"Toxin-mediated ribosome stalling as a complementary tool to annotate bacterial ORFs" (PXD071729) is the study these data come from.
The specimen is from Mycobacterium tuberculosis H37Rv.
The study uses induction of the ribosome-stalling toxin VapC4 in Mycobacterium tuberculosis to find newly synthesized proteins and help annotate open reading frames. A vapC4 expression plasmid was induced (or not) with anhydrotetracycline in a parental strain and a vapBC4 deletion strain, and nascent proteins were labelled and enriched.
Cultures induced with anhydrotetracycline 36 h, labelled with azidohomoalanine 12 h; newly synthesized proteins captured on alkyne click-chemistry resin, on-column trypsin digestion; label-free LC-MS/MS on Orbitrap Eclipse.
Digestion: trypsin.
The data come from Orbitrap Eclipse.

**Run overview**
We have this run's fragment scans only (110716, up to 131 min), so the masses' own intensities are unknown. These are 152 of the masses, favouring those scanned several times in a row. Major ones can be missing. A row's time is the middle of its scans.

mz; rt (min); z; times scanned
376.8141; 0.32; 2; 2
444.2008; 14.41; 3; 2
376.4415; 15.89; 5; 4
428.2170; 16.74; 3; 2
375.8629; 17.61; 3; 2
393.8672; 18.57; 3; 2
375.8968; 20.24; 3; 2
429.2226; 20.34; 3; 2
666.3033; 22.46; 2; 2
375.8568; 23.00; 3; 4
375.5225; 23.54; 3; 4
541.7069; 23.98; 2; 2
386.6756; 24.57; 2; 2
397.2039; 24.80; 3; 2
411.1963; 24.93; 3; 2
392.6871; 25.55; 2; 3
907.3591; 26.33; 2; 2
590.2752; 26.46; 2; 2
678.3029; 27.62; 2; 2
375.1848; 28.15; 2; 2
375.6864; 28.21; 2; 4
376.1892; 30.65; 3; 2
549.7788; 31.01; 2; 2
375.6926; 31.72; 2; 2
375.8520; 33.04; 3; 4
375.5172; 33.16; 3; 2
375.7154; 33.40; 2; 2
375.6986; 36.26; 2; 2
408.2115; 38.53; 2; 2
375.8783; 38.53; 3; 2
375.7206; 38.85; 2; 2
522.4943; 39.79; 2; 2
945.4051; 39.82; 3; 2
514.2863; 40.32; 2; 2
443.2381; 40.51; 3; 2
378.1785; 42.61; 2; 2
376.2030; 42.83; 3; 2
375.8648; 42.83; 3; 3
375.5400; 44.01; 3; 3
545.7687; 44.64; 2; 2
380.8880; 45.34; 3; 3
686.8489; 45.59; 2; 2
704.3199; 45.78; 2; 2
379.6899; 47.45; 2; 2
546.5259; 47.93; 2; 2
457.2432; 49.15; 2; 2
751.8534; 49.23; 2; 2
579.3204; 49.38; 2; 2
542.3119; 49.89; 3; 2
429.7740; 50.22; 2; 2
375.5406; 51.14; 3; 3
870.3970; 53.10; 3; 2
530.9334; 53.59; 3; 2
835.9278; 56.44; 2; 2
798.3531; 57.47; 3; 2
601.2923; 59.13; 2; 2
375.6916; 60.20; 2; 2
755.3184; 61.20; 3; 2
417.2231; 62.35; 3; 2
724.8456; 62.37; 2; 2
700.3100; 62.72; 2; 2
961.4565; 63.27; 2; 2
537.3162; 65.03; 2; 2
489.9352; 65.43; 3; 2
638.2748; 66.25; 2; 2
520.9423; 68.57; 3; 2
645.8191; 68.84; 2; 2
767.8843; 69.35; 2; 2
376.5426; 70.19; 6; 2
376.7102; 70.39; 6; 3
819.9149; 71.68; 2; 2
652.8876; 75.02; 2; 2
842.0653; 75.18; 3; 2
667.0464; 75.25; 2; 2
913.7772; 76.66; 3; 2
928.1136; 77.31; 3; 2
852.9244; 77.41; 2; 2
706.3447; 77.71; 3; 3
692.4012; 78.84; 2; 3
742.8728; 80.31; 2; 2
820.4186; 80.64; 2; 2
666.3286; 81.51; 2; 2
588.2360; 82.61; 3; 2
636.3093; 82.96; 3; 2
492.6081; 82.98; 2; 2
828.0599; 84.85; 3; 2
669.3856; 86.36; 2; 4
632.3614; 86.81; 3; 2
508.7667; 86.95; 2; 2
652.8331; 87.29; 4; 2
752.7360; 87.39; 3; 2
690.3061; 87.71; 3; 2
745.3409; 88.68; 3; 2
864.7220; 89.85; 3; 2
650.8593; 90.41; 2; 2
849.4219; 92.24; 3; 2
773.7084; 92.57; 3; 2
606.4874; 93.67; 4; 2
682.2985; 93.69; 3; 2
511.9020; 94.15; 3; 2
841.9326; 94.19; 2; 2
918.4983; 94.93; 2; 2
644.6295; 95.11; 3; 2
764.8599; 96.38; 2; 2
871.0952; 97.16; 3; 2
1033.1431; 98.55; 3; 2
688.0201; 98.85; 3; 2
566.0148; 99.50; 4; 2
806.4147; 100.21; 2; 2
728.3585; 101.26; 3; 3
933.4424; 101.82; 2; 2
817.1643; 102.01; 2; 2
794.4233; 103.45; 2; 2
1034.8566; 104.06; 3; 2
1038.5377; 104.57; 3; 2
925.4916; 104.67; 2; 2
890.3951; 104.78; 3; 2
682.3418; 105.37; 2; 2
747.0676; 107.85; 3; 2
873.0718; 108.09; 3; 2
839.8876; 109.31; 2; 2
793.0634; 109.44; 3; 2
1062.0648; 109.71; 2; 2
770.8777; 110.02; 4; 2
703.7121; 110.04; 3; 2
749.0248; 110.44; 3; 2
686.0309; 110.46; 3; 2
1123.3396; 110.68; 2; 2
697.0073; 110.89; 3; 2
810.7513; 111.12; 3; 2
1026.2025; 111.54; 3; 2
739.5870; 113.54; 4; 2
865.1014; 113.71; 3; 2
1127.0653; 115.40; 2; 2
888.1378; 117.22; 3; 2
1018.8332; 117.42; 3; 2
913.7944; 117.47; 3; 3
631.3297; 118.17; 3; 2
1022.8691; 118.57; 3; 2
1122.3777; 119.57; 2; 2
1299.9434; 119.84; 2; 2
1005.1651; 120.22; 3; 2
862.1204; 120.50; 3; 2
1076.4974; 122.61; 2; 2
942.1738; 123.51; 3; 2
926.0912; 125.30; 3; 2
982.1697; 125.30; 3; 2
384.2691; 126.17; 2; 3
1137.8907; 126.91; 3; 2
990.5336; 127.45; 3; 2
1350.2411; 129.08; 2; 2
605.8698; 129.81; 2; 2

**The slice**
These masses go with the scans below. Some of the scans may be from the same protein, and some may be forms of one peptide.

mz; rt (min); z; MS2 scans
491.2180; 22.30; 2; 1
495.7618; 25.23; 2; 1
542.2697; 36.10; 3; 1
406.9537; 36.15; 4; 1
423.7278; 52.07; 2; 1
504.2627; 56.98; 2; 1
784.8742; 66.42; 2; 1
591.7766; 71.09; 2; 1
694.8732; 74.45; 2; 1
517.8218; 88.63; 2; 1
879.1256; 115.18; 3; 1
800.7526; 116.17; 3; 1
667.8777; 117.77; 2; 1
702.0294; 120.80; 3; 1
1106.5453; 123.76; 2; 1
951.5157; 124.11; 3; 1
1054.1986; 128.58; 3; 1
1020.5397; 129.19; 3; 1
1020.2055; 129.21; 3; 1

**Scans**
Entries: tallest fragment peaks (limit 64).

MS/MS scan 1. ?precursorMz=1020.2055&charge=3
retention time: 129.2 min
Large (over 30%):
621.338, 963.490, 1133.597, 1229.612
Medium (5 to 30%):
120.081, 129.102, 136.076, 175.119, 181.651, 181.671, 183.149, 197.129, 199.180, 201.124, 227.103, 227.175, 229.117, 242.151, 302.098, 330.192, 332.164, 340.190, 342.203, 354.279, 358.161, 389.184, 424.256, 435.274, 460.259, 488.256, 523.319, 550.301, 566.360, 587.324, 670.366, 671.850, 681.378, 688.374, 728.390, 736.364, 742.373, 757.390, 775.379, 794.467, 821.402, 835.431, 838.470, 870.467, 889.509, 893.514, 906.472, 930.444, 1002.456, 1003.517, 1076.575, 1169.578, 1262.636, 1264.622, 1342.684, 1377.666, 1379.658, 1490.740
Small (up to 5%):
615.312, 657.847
Peaks accounted for: imm. F at 120.08; y1 at 175.12; int. IL-CO at 199.18; int. VT at 201.12; int. PE at 227.10; int. IL at 227.18; int. ID at 229.12; int. IGA at 242.15; int. DEG at 302.10; b3 at 332.16; int. PEI at 340.19; int. LLD at 342.20; int. LDE at 358.16; b4 at 389.18; b5-CH4SO at 424.26; y3 at 435.27; a5 at 460.26; b5 at 488.26; y4 at 550.30; int. PEILL at 566.36; b6 at 587.32; y5 at 621.34; b7-H2O at 670.37; b7 at 688.37; y6 at 736.36; b8-H2O at 757.39; y7 at 835.43; b9-H2O at 870.47; y8 at 906.47; y9 at 963.49; b10 at 1003.52; y10 at 1076.58; y11 at 1133.60; b12 at 1229.61; y12 at 1262.64; b13 at 1342.68; y13 at 1377.67; y14 at 1490.74
Proposed peptide: LAM[Oxidation]GVVTSIDPEILLLDEGIGAVDADFLR
Posterior probability: 99%
Alternative assignments: none
From: Probable O-antigen/lipopolysaccharide transport ATP-binding protein ABC transporter RfbE (rfbE, P72047)

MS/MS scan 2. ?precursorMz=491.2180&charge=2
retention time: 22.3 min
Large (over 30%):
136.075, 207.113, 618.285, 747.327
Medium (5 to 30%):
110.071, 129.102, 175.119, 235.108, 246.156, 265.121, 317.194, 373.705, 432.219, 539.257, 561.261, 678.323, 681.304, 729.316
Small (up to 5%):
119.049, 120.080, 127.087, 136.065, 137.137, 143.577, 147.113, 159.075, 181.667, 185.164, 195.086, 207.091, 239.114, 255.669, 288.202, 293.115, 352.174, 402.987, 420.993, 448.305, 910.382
Peaks accounted for: imm. Y at 136.08; y1 at 175.12; a2 at 207.11; b2 at 235.11; y2 at 246.16; int. YE-CO at 265.12; int. YE at 293.12; y3 at 317.19; y4 at 432.22; y5 at 561.26; y6 at 618.29; y7-H2O at 729.32; y7 at 747.33; y8 at 910.38
Proposed peptide: AYEGEDAAR
Posterior probability: 99%
Alternative assignments: none
From: Probable O-antigen/lipopolysaccharide transport ATP-binding protein ABC transporter RfbE (rfbE, P72047)

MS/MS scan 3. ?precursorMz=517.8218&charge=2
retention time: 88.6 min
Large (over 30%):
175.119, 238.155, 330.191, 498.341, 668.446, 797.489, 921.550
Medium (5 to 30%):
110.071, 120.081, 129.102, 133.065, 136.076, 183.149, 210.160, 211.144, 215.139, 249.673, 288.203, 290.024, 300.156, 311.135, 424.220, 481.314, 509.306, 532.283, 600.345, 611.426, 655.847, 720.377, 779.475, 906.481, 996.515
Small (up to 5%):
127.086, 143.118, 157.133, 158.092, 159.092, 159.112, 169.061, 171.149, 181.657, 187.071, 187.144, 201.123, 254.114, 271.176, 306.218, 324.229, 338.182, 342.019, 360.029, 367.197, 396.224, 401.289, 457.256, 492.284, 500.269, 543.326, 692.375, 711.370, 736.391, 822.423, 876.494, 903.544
Peaks accounted for: none
Proposed peptide: not identified

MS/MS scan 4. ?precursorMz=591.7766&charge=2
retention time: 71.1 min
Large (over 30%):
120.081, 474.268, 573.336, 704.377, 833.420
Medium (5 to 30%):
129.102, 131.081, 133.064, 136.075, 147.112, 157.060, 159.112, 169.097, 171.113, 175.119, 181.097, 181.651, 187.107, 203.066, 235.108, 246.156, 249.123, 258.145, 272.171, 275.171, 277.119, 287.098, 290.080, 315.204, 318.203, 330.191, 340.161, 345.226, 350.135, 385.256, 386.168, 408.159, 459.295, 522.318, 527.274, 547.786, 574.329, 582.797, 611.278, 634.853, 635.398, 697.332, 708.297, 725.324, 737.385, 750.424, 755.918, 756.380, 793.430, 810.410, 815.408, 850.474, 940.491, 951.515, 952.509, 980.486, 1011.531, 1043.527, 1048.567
Peaks accounted for: imm. F at 120.08; int. VA at 171.11; y1 at 175.12; b2 at 203.07; y2 at 246.16; int. FE-CO at 249.12; int. FE at 277.12; y3 at 345.23; b3 at 350.14; int. FEM at 408.16; y4 at 474.27; y5 at 573.34; y6 at 704.38; y7-H2O at 815.41; y7 at 833.42; y8 at 980.49
Proposed peptide: SDFEMVEVAR
Posterior probability: 99%
Alternative assignments: none
From: Rubredoxin (rubB, I6YFL7)

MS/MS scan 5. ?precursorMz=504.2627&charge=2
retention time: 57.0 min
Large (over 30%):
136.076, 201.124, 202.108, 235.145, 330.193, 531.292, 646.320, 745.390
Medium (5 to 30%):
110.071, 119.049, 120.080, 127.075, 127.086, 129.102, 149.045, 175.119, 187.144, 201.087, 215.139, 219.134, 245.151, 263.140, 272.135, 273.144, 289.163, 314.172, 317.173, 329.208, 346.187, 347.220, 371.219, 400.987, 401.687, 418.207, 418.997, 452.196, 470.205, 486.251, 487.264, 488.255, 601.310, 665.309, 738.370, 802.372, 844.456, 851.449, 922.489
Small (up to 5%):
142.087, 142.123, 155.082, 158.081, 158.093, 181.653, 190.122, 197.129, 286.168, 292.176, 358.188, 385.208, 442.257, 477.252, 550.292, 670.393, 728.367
Peaks accounted for: imm. Y at 136.08; y1-NH3 at 158.09; y1 at 175.12; a2 at 235.15; b2 at 263.14; y2-NH3 at 272.14; y2 at 289.16; int. VVD at 314.17; y3 at 418.21; y4 at 531.29; y5 at 646.32; y6-NH3 at 728.37; y6 at 745.39; y7 at 844.46
Proposed peptide: YVVDLENR
Posterior probability: 99%
Alternative assignments: none
From: Uncharacterized protein Rv2012 (Rv2012, P9WLM3)

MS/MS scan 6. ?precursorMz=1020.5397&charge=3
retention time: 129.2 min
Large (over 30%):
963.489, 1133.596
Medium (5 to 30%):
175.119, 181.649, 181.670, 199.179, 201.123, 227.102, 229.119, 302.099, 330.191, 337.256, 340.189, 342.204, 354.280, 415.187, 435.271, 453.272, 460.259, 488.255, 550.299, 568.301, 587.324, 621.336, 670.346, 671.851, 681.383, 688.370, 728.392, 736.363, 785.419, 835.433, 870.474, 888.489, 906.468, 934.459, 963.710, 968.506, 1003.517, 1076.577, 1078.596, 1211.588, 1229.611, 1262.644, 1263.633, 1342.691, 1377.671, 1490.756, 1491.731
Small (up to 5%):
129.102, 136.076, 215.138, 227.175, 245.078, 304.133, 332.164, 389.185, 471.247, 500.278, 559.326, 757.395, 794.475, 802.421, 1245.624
Peaks accounted for: y1 at 175.12; int. IL-CO at 199.18; int. VT at 201.12; int. PE at 227.10; int. IL at 227.18; int. ID at 229.12; int. DE at 245.08; int. DEG at 302.10; int. M[Oxidation]GV at 304.13; b3 at 332.16; int. PEI at 340.19; int. LLD at 342.20; b4 at 389.19; y3 at 435.27; int. PEIL at 453.27; a5 at 460.26; int. LLDE at 471.25; b5 at 488.26; y4 at 550.30; a6 at 559.33; b6 at 587.32; y5 at 621.34; b7 at 688.37; y6 at 736.36; b8-H2O at 757.40; y15^2+ at 802.42; y7 at 835.43; b9-H2O at 870.47; b9 at 888.49; y8 at 906.47; y9 at 963.49; b10 at 1003.52; y10 at 1076.58; y11 at 1133.60; b12-H2O at 1211.59; b12 at 1229.61; y12-NH3 at 1245.62; y12 at 1262.64; b13 at 1342.69; y13 at 1377.67; y14 at 1490.76
Proposed peptide: LAM[Oxidation]GVVTSIDPEILLLDEGIGAVDADFLR with an M+1 precursor
Posterior probability: 99%
Alternative assignments: none
From: Probable O-antigen/lipopolysaccharide transport ATP-binding protein ABC transporter RfbE (rfbE, P72047)

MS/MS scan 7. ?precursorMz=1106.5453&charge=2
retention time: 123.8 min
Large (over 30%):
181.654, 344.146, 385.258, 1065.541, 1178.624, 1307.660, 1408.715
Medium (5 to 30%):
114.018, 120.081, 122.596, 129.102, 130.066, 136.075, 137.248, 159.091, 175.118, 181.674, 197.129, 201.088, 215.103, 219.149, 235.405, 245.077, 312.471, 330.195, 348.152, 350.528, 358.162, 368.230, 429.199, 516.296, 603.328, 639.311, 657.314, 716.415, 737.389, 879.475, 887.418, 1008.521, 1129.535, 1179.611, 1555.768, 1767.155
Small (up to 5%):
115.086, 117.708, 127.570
Peaks accounted for: imm. F at 120.08; imm. Y at 136.08; y1 at 175.12; int. AE at 201.09; b2 at 215.10; int. DE at 245.08; b3 at 344.15; int. DEI at 358.16; y3-NH3 at 368.23; y3 at 385.26; int. DEIA at 429.20; y4 at 516.30; y5 at 603.33; b6 at 657.31; y6 at 716.42; y7 at 879.48; b8-H2O at 887.42; y8 at 1008.52; y9 at 1065.54; b10-H2O at 1129.54; y10 at 1178.62; y11 at 1307.66; y12 at 1408.72; y13 at 1555.77
Proposed peptide: VDEIAEFTELGEYLSMPLR
Posterior probability: 99%
Alternative assignments: none
From: Probable O-antigen/lipopolysaccharide transport ATP-binding protein ABC transporter RfbE (rfbE, P72047)

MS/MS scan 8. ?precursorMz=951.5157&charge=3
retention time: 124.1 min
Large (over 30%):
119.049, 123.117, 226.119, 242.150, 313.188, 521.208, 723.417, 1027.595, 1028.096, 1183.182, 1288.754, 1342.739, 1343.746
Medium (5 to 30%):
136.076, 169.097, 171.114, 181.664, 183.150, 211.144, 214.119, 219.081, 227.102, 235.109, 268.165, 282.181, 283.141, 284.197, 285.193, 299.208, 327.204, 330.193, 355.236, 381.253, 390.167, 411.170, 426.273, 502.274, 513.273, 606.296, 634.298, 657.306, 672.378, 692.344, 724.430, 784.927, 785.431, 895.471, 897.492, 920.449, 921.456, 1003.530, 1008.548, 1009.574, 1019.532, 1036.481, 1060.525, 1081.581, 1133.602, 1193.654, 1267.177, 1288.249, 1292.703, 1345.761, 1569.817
Peaks accounted for: imm. Y at 136.08; b2 at 171.11; b3 at 242.15; a4 at 285.19; b4 at 313.19; b5 at 426.27; y5 at 513.27; y7 at 723.42; y17^2+ at 897.49; y11 at 1193.65; y12 at 1292.70
Proposed peptide: VAAALPEYMLPAAYVVLDEIPITAHGK
Posterior probability: 90%
Alternative assignments: none
From: Peptide synthetase (dhbF_1, A0AB33SL19)

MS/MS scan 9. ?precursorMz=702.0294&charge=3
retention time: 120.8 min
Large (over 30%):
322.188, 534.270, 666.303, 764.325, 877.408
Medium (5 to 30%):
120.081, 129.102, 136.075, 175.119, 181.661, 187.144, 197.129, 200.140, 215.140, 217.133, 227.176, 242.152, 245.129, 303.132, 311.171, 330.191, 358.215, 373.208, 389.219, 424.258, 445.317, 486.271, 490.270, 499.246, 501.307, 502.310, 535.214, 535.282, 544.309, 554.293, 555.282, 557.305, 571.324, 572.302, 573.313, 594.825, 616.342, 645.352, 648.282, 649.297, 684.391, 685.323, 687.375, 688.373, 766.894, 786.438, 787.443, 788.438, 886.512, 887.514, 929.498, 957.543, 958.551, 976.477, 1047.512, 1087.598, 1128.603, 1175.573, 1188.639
Peaks accounted for: imm. F at 120.08; a2 at 129.10; y1 at 175.12; int. PF-CO at 217.13; int. LQ at 242.15; int. PF at 245.13; int. STN at 303.13; y2 at 322.19; int. IPF at 358.22; int. FLQ at 389.22; int. PFLQ at 486.27; y4 at 534.27; a6 at 544.31; b6-H2O at 554.29; b6-NH3 at 555.28; b6 at 572.30; y5 at 649.30; y6 at 764.33; y13^2+ at 766.89; y7 at 877.41; y8 at 976.48; y9 at 1047.51; b11 at 1128.60; y10 at 1175.57
Proposed peptide: GVSTNIPFLQAVLDDPDFR
Posterior probability: 99%
Alternative assignments: none
From: Pyruvate carboxylase (pca, I6YEU0)

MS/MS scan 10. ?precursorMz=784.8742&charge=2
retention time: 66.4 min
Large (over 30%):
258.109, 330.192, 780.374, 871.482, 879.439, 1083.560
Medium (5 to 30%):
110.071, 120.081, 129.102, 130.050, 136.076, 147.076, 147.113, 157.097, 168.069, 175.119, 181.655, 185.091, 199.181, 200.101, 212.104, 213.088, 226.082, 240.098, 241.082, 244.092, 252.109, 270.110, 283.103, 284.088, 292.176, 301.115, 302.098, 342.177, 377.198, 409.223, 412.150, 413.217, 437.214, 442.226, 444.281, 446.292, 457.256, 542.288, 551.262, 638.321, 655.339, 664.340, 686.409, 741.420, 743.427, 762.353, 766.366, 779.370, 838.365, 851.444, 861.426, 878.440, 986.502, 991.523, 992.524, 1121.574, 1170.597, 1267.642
Peaks accounted for: y1 at 175.12; int. DGA at 244.09; int. GDP at 270.11; b3-H2O at 284.09; int. DGAG at 301.12; b3 at 302.10; y3 at 377.20; y11^2+ at 542.29; y6 at 686.41; y7 at 743.43; y9 at 871.48; y10 at 986.50; y11 at 1083.56; y12 at 1170.60; y13 at 1267.64
Proposed peptide: EGDPSPDGAGPLVMAR
Posterior probability: 99%
Alternative assignments: none
From: Proline--tRNA ligase (proS, P9WFT9)

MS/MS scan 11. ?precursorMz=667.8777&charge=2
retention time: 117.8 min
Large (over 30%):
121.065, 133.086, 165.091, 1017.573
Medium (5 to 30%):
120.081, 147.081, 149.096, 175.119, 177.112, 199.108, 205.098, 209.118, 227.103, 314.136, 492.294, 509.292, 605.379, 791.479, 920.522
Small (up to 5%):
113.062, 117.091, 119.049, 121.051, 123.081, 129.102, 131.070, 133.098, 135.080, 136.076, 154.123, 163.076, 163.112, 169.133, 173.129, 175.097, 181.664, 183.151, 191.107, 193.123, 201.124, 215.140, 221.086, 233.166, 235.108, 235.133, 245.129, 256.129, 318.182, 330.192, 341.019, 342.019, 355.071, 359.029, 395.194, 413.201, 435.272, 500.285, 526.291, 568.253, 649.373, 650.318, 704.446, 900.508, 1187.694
Peaks accounted for: imm. F at 120.08; y1 at 175.12; b2 at 205.10; int. PES at 314.14; b3 at 318.18; int. PESV at 413.20; y3 at 435.27; y4 at 492.29; y9-H2O^2+ at 500.29; y9^2+ at 509.29; int. PESVL at 526.29; y5 at 605.38; y6 at 704.45; y7 at 791.48; y8 at 920.52; y9 at 1017.57
Proposed peptide: FGIPESVLGFLR
Posterior probability: 99%
Alternative assignments: none
From: Pyruvate carboxylase (pca, I6YEU0)

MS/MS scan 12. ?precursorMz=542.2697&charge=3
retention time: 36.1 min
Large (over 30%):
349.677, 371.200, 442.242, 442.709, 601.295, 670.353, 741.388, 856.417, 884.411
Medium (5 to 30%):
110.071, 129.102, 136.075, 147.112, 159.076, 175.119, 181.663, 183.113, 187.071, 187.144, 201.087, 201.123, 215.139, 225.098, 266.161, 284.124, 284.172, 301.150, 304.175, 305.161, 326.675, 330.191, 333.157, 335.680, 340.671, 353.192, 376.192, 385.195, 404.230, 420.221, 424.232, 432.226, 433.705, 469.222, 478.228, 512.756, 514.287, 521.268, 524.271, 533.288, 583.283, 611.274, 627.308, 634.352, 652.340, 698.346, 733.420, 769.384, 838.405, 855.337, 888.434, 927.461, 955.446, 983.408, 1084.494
Peaks accounted for: imm. H at 110.07; y1-H2O at 129.10; y1 at 147.11; int. AS at 159.08; int. AD at 187.07; a2 at 187.14; int. AE at 201.09; b2 at 215.14; int. SH at 225.10; y2-H2O at 266.16; int. DPA at 284.12; y2 at 284.17; b5^2+ at 301.15; y6-H2O^2+ at 326.68; y6^2+ at 335.68; b6-H2O^2+ at 340.67; b6^2+ at 349.68; y3-H2O at 353.19; y3 at 371.20; b7-H2O^2+ at 376.19; b7^2+ at 385.20; y4-H2O at 424.23; b8-H2O^2+ at 433.71; y4 at 442.24; b8^2+ at 442.71; b9-H2O^2+ at 469.22; b9^2+ at 478.23; y10^2+ at 512.76; b5-H2O at 583.28; b5 at 601.30; y6-H2O at 652.34; y6 at 670.35; b6 at 698.35; y7 at 741.39; b7 at 769.38; y8-H2O at 838.41; y8 at 856.42; b8 at 884.41; y9 at 927.46; b9 at 955.45; b10 at 1084.49
Proposed peptide: TLRDDPADAEVASHK
Posterior probability: 99%
Alternative assignments: none
From: Proline--tRNA ligase (proS, P9WFT9)

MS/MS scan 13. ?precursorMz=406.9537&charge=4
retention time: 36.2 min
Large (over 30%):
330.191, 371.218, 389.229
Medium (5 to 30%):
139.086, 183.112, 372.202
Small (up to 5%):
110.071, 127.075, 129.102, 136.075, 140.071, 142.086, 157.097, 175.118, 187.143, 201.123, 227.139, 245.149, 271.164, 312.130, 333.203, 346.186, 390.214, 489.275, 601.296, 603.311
Peaks accounted for: imm. H at 110.07; y1-H2O at 129.10; a2 at 187.14; b5 at 601.30
Proposed peptide: TLRDDPADAEVASHK
Posterior probability: 60%
Alternative assignments: none
From: Proline--tRNA ligase (proS, P9WFT9), if the peptide is right

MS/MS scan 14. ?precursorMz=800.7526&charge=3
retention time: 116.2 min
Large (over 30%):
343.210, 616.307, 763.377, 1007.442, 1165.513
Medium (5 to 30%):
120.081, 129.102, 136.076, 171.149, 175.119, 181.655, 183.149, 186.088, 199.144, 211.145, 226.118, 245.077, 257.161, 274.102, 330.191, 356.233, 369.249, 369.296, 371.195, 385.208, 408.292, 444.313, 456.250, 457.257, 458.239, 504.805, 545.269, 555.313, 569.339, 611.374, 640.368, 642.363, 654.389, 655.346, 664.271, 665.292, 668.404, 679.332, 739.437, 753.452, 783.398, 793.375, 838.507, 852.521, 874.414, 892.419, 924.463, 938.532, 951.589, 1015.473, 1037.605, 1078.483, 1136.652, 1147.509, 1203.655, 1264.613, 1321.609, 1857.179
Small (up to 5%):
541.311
Peaks accounted for: imm. F at 120.08; a2 at 171.15; y1 at 175.12; int. GAG at 186.09; b2 at 199.14; int. DE at 245.08; int. SAD at 274.10; y3 at 343.21; int. LALA at 369.25; b4 at 371.20; int. VGDL at 385.21; y4 at 458.24; y5 at 545.27; b6 at 555.31; y6 at 616.31; b7 at 668.40; b8 at 739.44; y7 at 763.38; b9 at 852.52; y8-H2O at 874.41; y8 at 892.42; b10 at 951.59; y9 at 1007.44; y10 at 1078.48; y11-H2O at 1147.51; y11 at 1165.51; y13 at 1321.61
Proposed peptide: VVGDLALALVGAGVSADEFASDPAR
Posterior probability: 99%
Alternative assignments: none
From: Pyruvate carboxylase (pca, I6YEU0)

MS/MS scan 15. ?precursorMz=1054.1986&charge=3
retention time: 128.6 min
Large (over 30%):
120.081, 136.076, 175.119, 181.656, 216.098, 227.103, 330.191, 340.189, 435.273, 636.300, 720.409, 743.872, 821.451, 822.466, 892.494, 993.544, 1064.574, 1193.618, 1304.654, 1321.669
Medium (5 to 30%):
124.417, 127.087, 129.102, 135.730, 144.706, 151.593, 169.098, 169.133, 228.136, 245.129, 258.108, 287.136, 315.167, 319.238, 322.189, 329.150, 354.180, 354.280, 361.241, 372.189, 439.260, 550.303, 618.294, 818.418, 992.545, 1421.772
Peaks accounted for: imm. F at 120.08; imm. Y at 136.08; y1 at 175.12; b2 at 216.10; int. PE at 227.10; int. VQ at 228.14; int. QE at 258.11; b3 at 315.17; y2 at 322.19; int. PEI at 340.19; b4-H2O at 354.18; b4 at 372.19; y3 at 435.27; int. PEIV at 439.26; y4 at 550.30; b6-H2O at 618.29; b6 at 636.30; y6 at 720.41; y7 at 821.45; y8 at 892.49; y9 at 993.54; y10 at 1064.57; y11 at 1193.62; y12-NH3 at 1304.65; y12 at 1321.67
Proposed peptide: NTVGYTPYPEIVTSAFVQEATATGIDIFR
Posterior probability: 99%
Alternative assignments: none
From: Pyruvate carboxylase (pca, I6YEU0)

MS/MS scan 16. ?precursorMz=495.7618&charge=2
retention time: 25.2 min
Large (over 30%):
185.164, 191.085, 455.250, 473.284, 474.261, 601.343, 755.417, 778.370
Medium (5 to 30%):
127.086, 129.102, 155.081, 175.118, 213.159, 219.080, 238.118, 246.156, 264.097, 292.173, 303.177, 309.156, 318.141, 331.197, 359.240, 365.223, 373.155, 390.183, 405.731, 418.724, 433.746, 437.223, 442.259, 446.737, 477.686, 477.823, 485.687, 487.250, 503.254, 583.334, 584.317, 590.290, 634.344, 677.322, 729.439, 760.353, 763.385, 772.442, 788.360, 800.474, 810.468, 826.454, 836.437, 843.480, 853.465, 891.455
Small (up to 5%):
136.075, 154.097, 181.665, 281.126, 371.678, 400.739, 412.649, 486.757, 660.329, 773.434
Peaks accounted for: b2-CH4SO at 155.08; y1 at 175.12; a2 at 191.09; b2 at 219.08; y2 at 246.16; y3 at 359.24; b3-NH3 at 373.16; b3 at 390.18; y4 at 473.28; prec-H2O^2+ at 486.76; prec-NH3^2+ at 487.25; y5-NH3 at 584.32; y5 at 601.34; y6-NH3 at 755.42; y6 at 772.44; y7-NH3 at 826.45; y7 at 843.48
Proposed peptide: M[Oxidation]AK[Carbamyl]QNLAR
Posterior probability: 85%
Alternative assignments: [Carbamyl]-M[Oxidation]AKQNLAR, probability 5%

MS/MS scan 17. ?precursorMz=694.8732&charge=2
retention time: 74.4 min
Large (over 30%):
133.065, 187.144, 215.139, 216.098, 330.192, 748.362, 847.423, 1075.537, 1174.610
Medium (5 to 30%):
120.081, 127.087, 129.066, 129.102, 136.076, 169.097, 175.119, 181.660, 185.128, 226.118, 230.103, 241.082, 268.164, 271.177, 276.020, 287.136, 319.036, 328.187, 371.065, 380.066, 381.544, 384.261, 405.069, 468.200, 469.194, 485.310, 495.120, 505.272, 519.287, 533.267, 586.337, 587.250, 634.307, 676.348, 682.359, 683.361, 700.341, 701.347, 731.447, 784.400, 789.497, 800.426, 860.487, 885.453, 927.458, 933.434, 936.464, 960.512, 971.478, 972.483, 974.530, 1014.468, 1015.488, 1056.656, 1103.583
Peaks accounted for: y1 at 175.12; a2 at 187.14; b2 at 215.14; int. LVD at 328.19; y4 at 505.27; y6 at 748.36; y7 at 847.42; y8 at 960.51; y9 at 1075.54; y10 at 1174.61
Proposed peptide: TLVDLVNEQTTR
Posterior probability: 99%
Alternative assignments: none
From: Peptide synthetase (dhbF_1, A0AB33SL19)

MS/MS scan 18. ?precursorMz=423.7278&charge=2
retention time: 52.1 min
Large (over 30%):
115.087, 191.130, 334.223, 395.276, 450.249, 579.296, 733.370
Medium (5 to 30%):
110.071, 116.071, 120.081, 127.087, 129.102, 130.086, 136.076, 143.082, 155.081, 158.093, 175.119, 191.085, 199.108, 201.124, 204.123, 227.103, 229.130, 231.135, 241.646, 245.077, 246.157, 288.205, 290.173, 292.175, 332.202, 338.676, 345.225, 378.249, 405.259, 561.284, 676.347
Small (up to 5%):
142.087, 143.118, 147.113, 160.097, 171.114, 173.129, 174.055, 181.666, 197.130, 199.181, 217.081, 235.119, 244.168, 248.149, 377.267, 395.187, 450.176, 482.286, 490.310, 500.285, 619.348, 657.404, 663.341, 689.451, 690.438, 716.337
Peaks accounted for: imm. F at 120.08; a2 at 143.12; y1-NH3 at 158.09; b2 at 171.11; y1 at 175.12; y2-NH3 at 229.13; y2 at 246.16; y6^2+ at 338.68; y4 at 450.25; y5-H2O at 561.28; y5 at 579.30; y6 at 676.35; y7-NH3 at 716.34; y7 at 733.37
Proposed peptide: LGPEGFAR
Posterior probability: 99%
Alternative assignments: none
From: Pyruvate carboxylase (pca, I6YEU0)

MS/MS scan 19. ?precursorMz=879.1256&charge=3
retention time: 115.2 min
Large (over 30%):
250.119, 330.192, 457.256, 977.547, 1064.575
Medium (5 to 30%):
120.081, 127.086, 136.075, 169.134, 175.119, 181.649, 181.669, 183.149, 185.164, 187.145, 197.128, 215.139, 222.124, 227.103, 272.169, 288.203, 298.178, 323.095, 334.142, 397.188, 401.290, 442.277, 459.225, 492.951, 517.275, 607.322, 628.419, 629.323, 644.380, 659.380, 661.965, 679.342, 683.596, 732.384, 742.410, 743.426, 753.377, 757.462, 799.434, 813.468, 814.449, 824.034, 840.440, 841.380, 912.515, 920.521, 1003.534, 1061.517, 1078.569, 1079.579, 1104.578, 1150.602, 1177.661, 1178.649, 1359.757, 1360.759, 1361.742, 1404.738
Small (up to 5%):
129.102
Peaks accounted for: imm. F at 120.08; imm. Y at 136.08; y1 at 175.12; y2 at 288.20; y3 at 401.29; int. PVFD at 459.23; y5 at 628.42; b6 at 629.32; b7 at 742.41; y6 at 757.46; b8 at 799.43; b9 at 912.52; y7 at 920.52; y8 at 977.55; y18^2+ at 1003.53; y9 at 1064.58; y10 at 1177.66
Proposed peptide: VAPVFDLGIGM[Oxidation]DPEISGYENIIIR with an M+1 precursor
Posterior probability: 99%
Alternative assignments: none
From: Probable O-antigen/lipopolysaccharide transport ATP-binding protein ABC transporter RfbE (rfbE, P72047)

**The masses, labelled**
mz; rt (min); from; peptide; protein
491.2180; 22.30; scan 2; AYEGEDAAR; rfbE
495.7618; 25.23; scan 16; M[Oxidation]AK[Carbamyl]QNLAR (site uncertain); -
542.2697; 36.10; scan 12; TLRDDPADAEVASHK; proS
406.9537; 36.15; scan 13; TLRDDPADAEVASHK (uncertain); proS, if the peptide is right
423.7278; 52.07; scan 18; LGPEGFAR; pca
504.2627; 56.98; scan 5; YVVDLENR; Rv2012
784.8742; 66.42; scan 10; EGDPSPDGAGPLVMAR; proS
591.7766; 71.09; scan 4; SDFEMVEVAR; rubB
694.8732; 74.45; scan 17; TLVDLVNEQTTR; Peptide synthetase (A0AB33SL19)
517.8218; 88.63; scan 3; no label; -
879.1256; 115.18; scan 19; VAPVFDLGIGM[Oxidation]DPEISGYENIIIR with an M+1 precursor; rfbE
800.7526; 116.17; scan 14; VVGDLALALVGAGVSADEFASDPAR; pca
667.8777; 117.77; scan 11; FGIPESVLGFLR; pca
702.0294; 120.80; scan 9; GVSTNIPFLQAVLDDPDFR; pca
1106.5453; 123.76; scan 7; VDEIAEFTELGEYLSMPLR; rfbE
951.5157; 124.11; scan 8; VAAALPEYMLPAAYVVLDEIPITAHGK; Peptide synthetase (A0AB33SL19)
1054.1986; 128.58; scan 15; NTVGYTPYPEIVTSAFVQEATATGIDIFR; pca
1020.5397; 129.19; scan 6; LAM[Oxidation]GVVTSIDPEILLLDEGIGAVDADFLR with an M+1 precursor; rfbE
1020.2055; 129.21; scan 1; LAM[Oxidation]GVVTSIDPEILLLDEGIGAVDADFLR; rfbE

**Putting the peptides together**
- Scans 1, 2, 6, 7 and 19: 4 peptides of Probable O-antigen/lipopolysaccharide transport ATP-binding protein ABC transporter RfbE (rfbE, P72047). These scans cover residues 100-123, 138-156, 166-194 and 247-255 of its 273 residues.
- Scans 8 and 17: 2 peptides of Peptide synthetase (dhbF_1, A0AB33SL19). These scans cover residues 489-500 and 940-966 of its 1731 residues.
- Scans 9, 11, 14, 15 and 18: 5 peptides of Pyruvate carboxylase (pca, I6YEU0). These scans cover residues 417-435, 509-516, 608-636 and 872-908 of its 1127 residues.
- Scans 10 and 12: 2 peptides of Proline--tRNA ligase (proS, P9WFT9). These scans cover residues 12-26 and 404-419 of its 582 residues. Scan 13 may belong here too.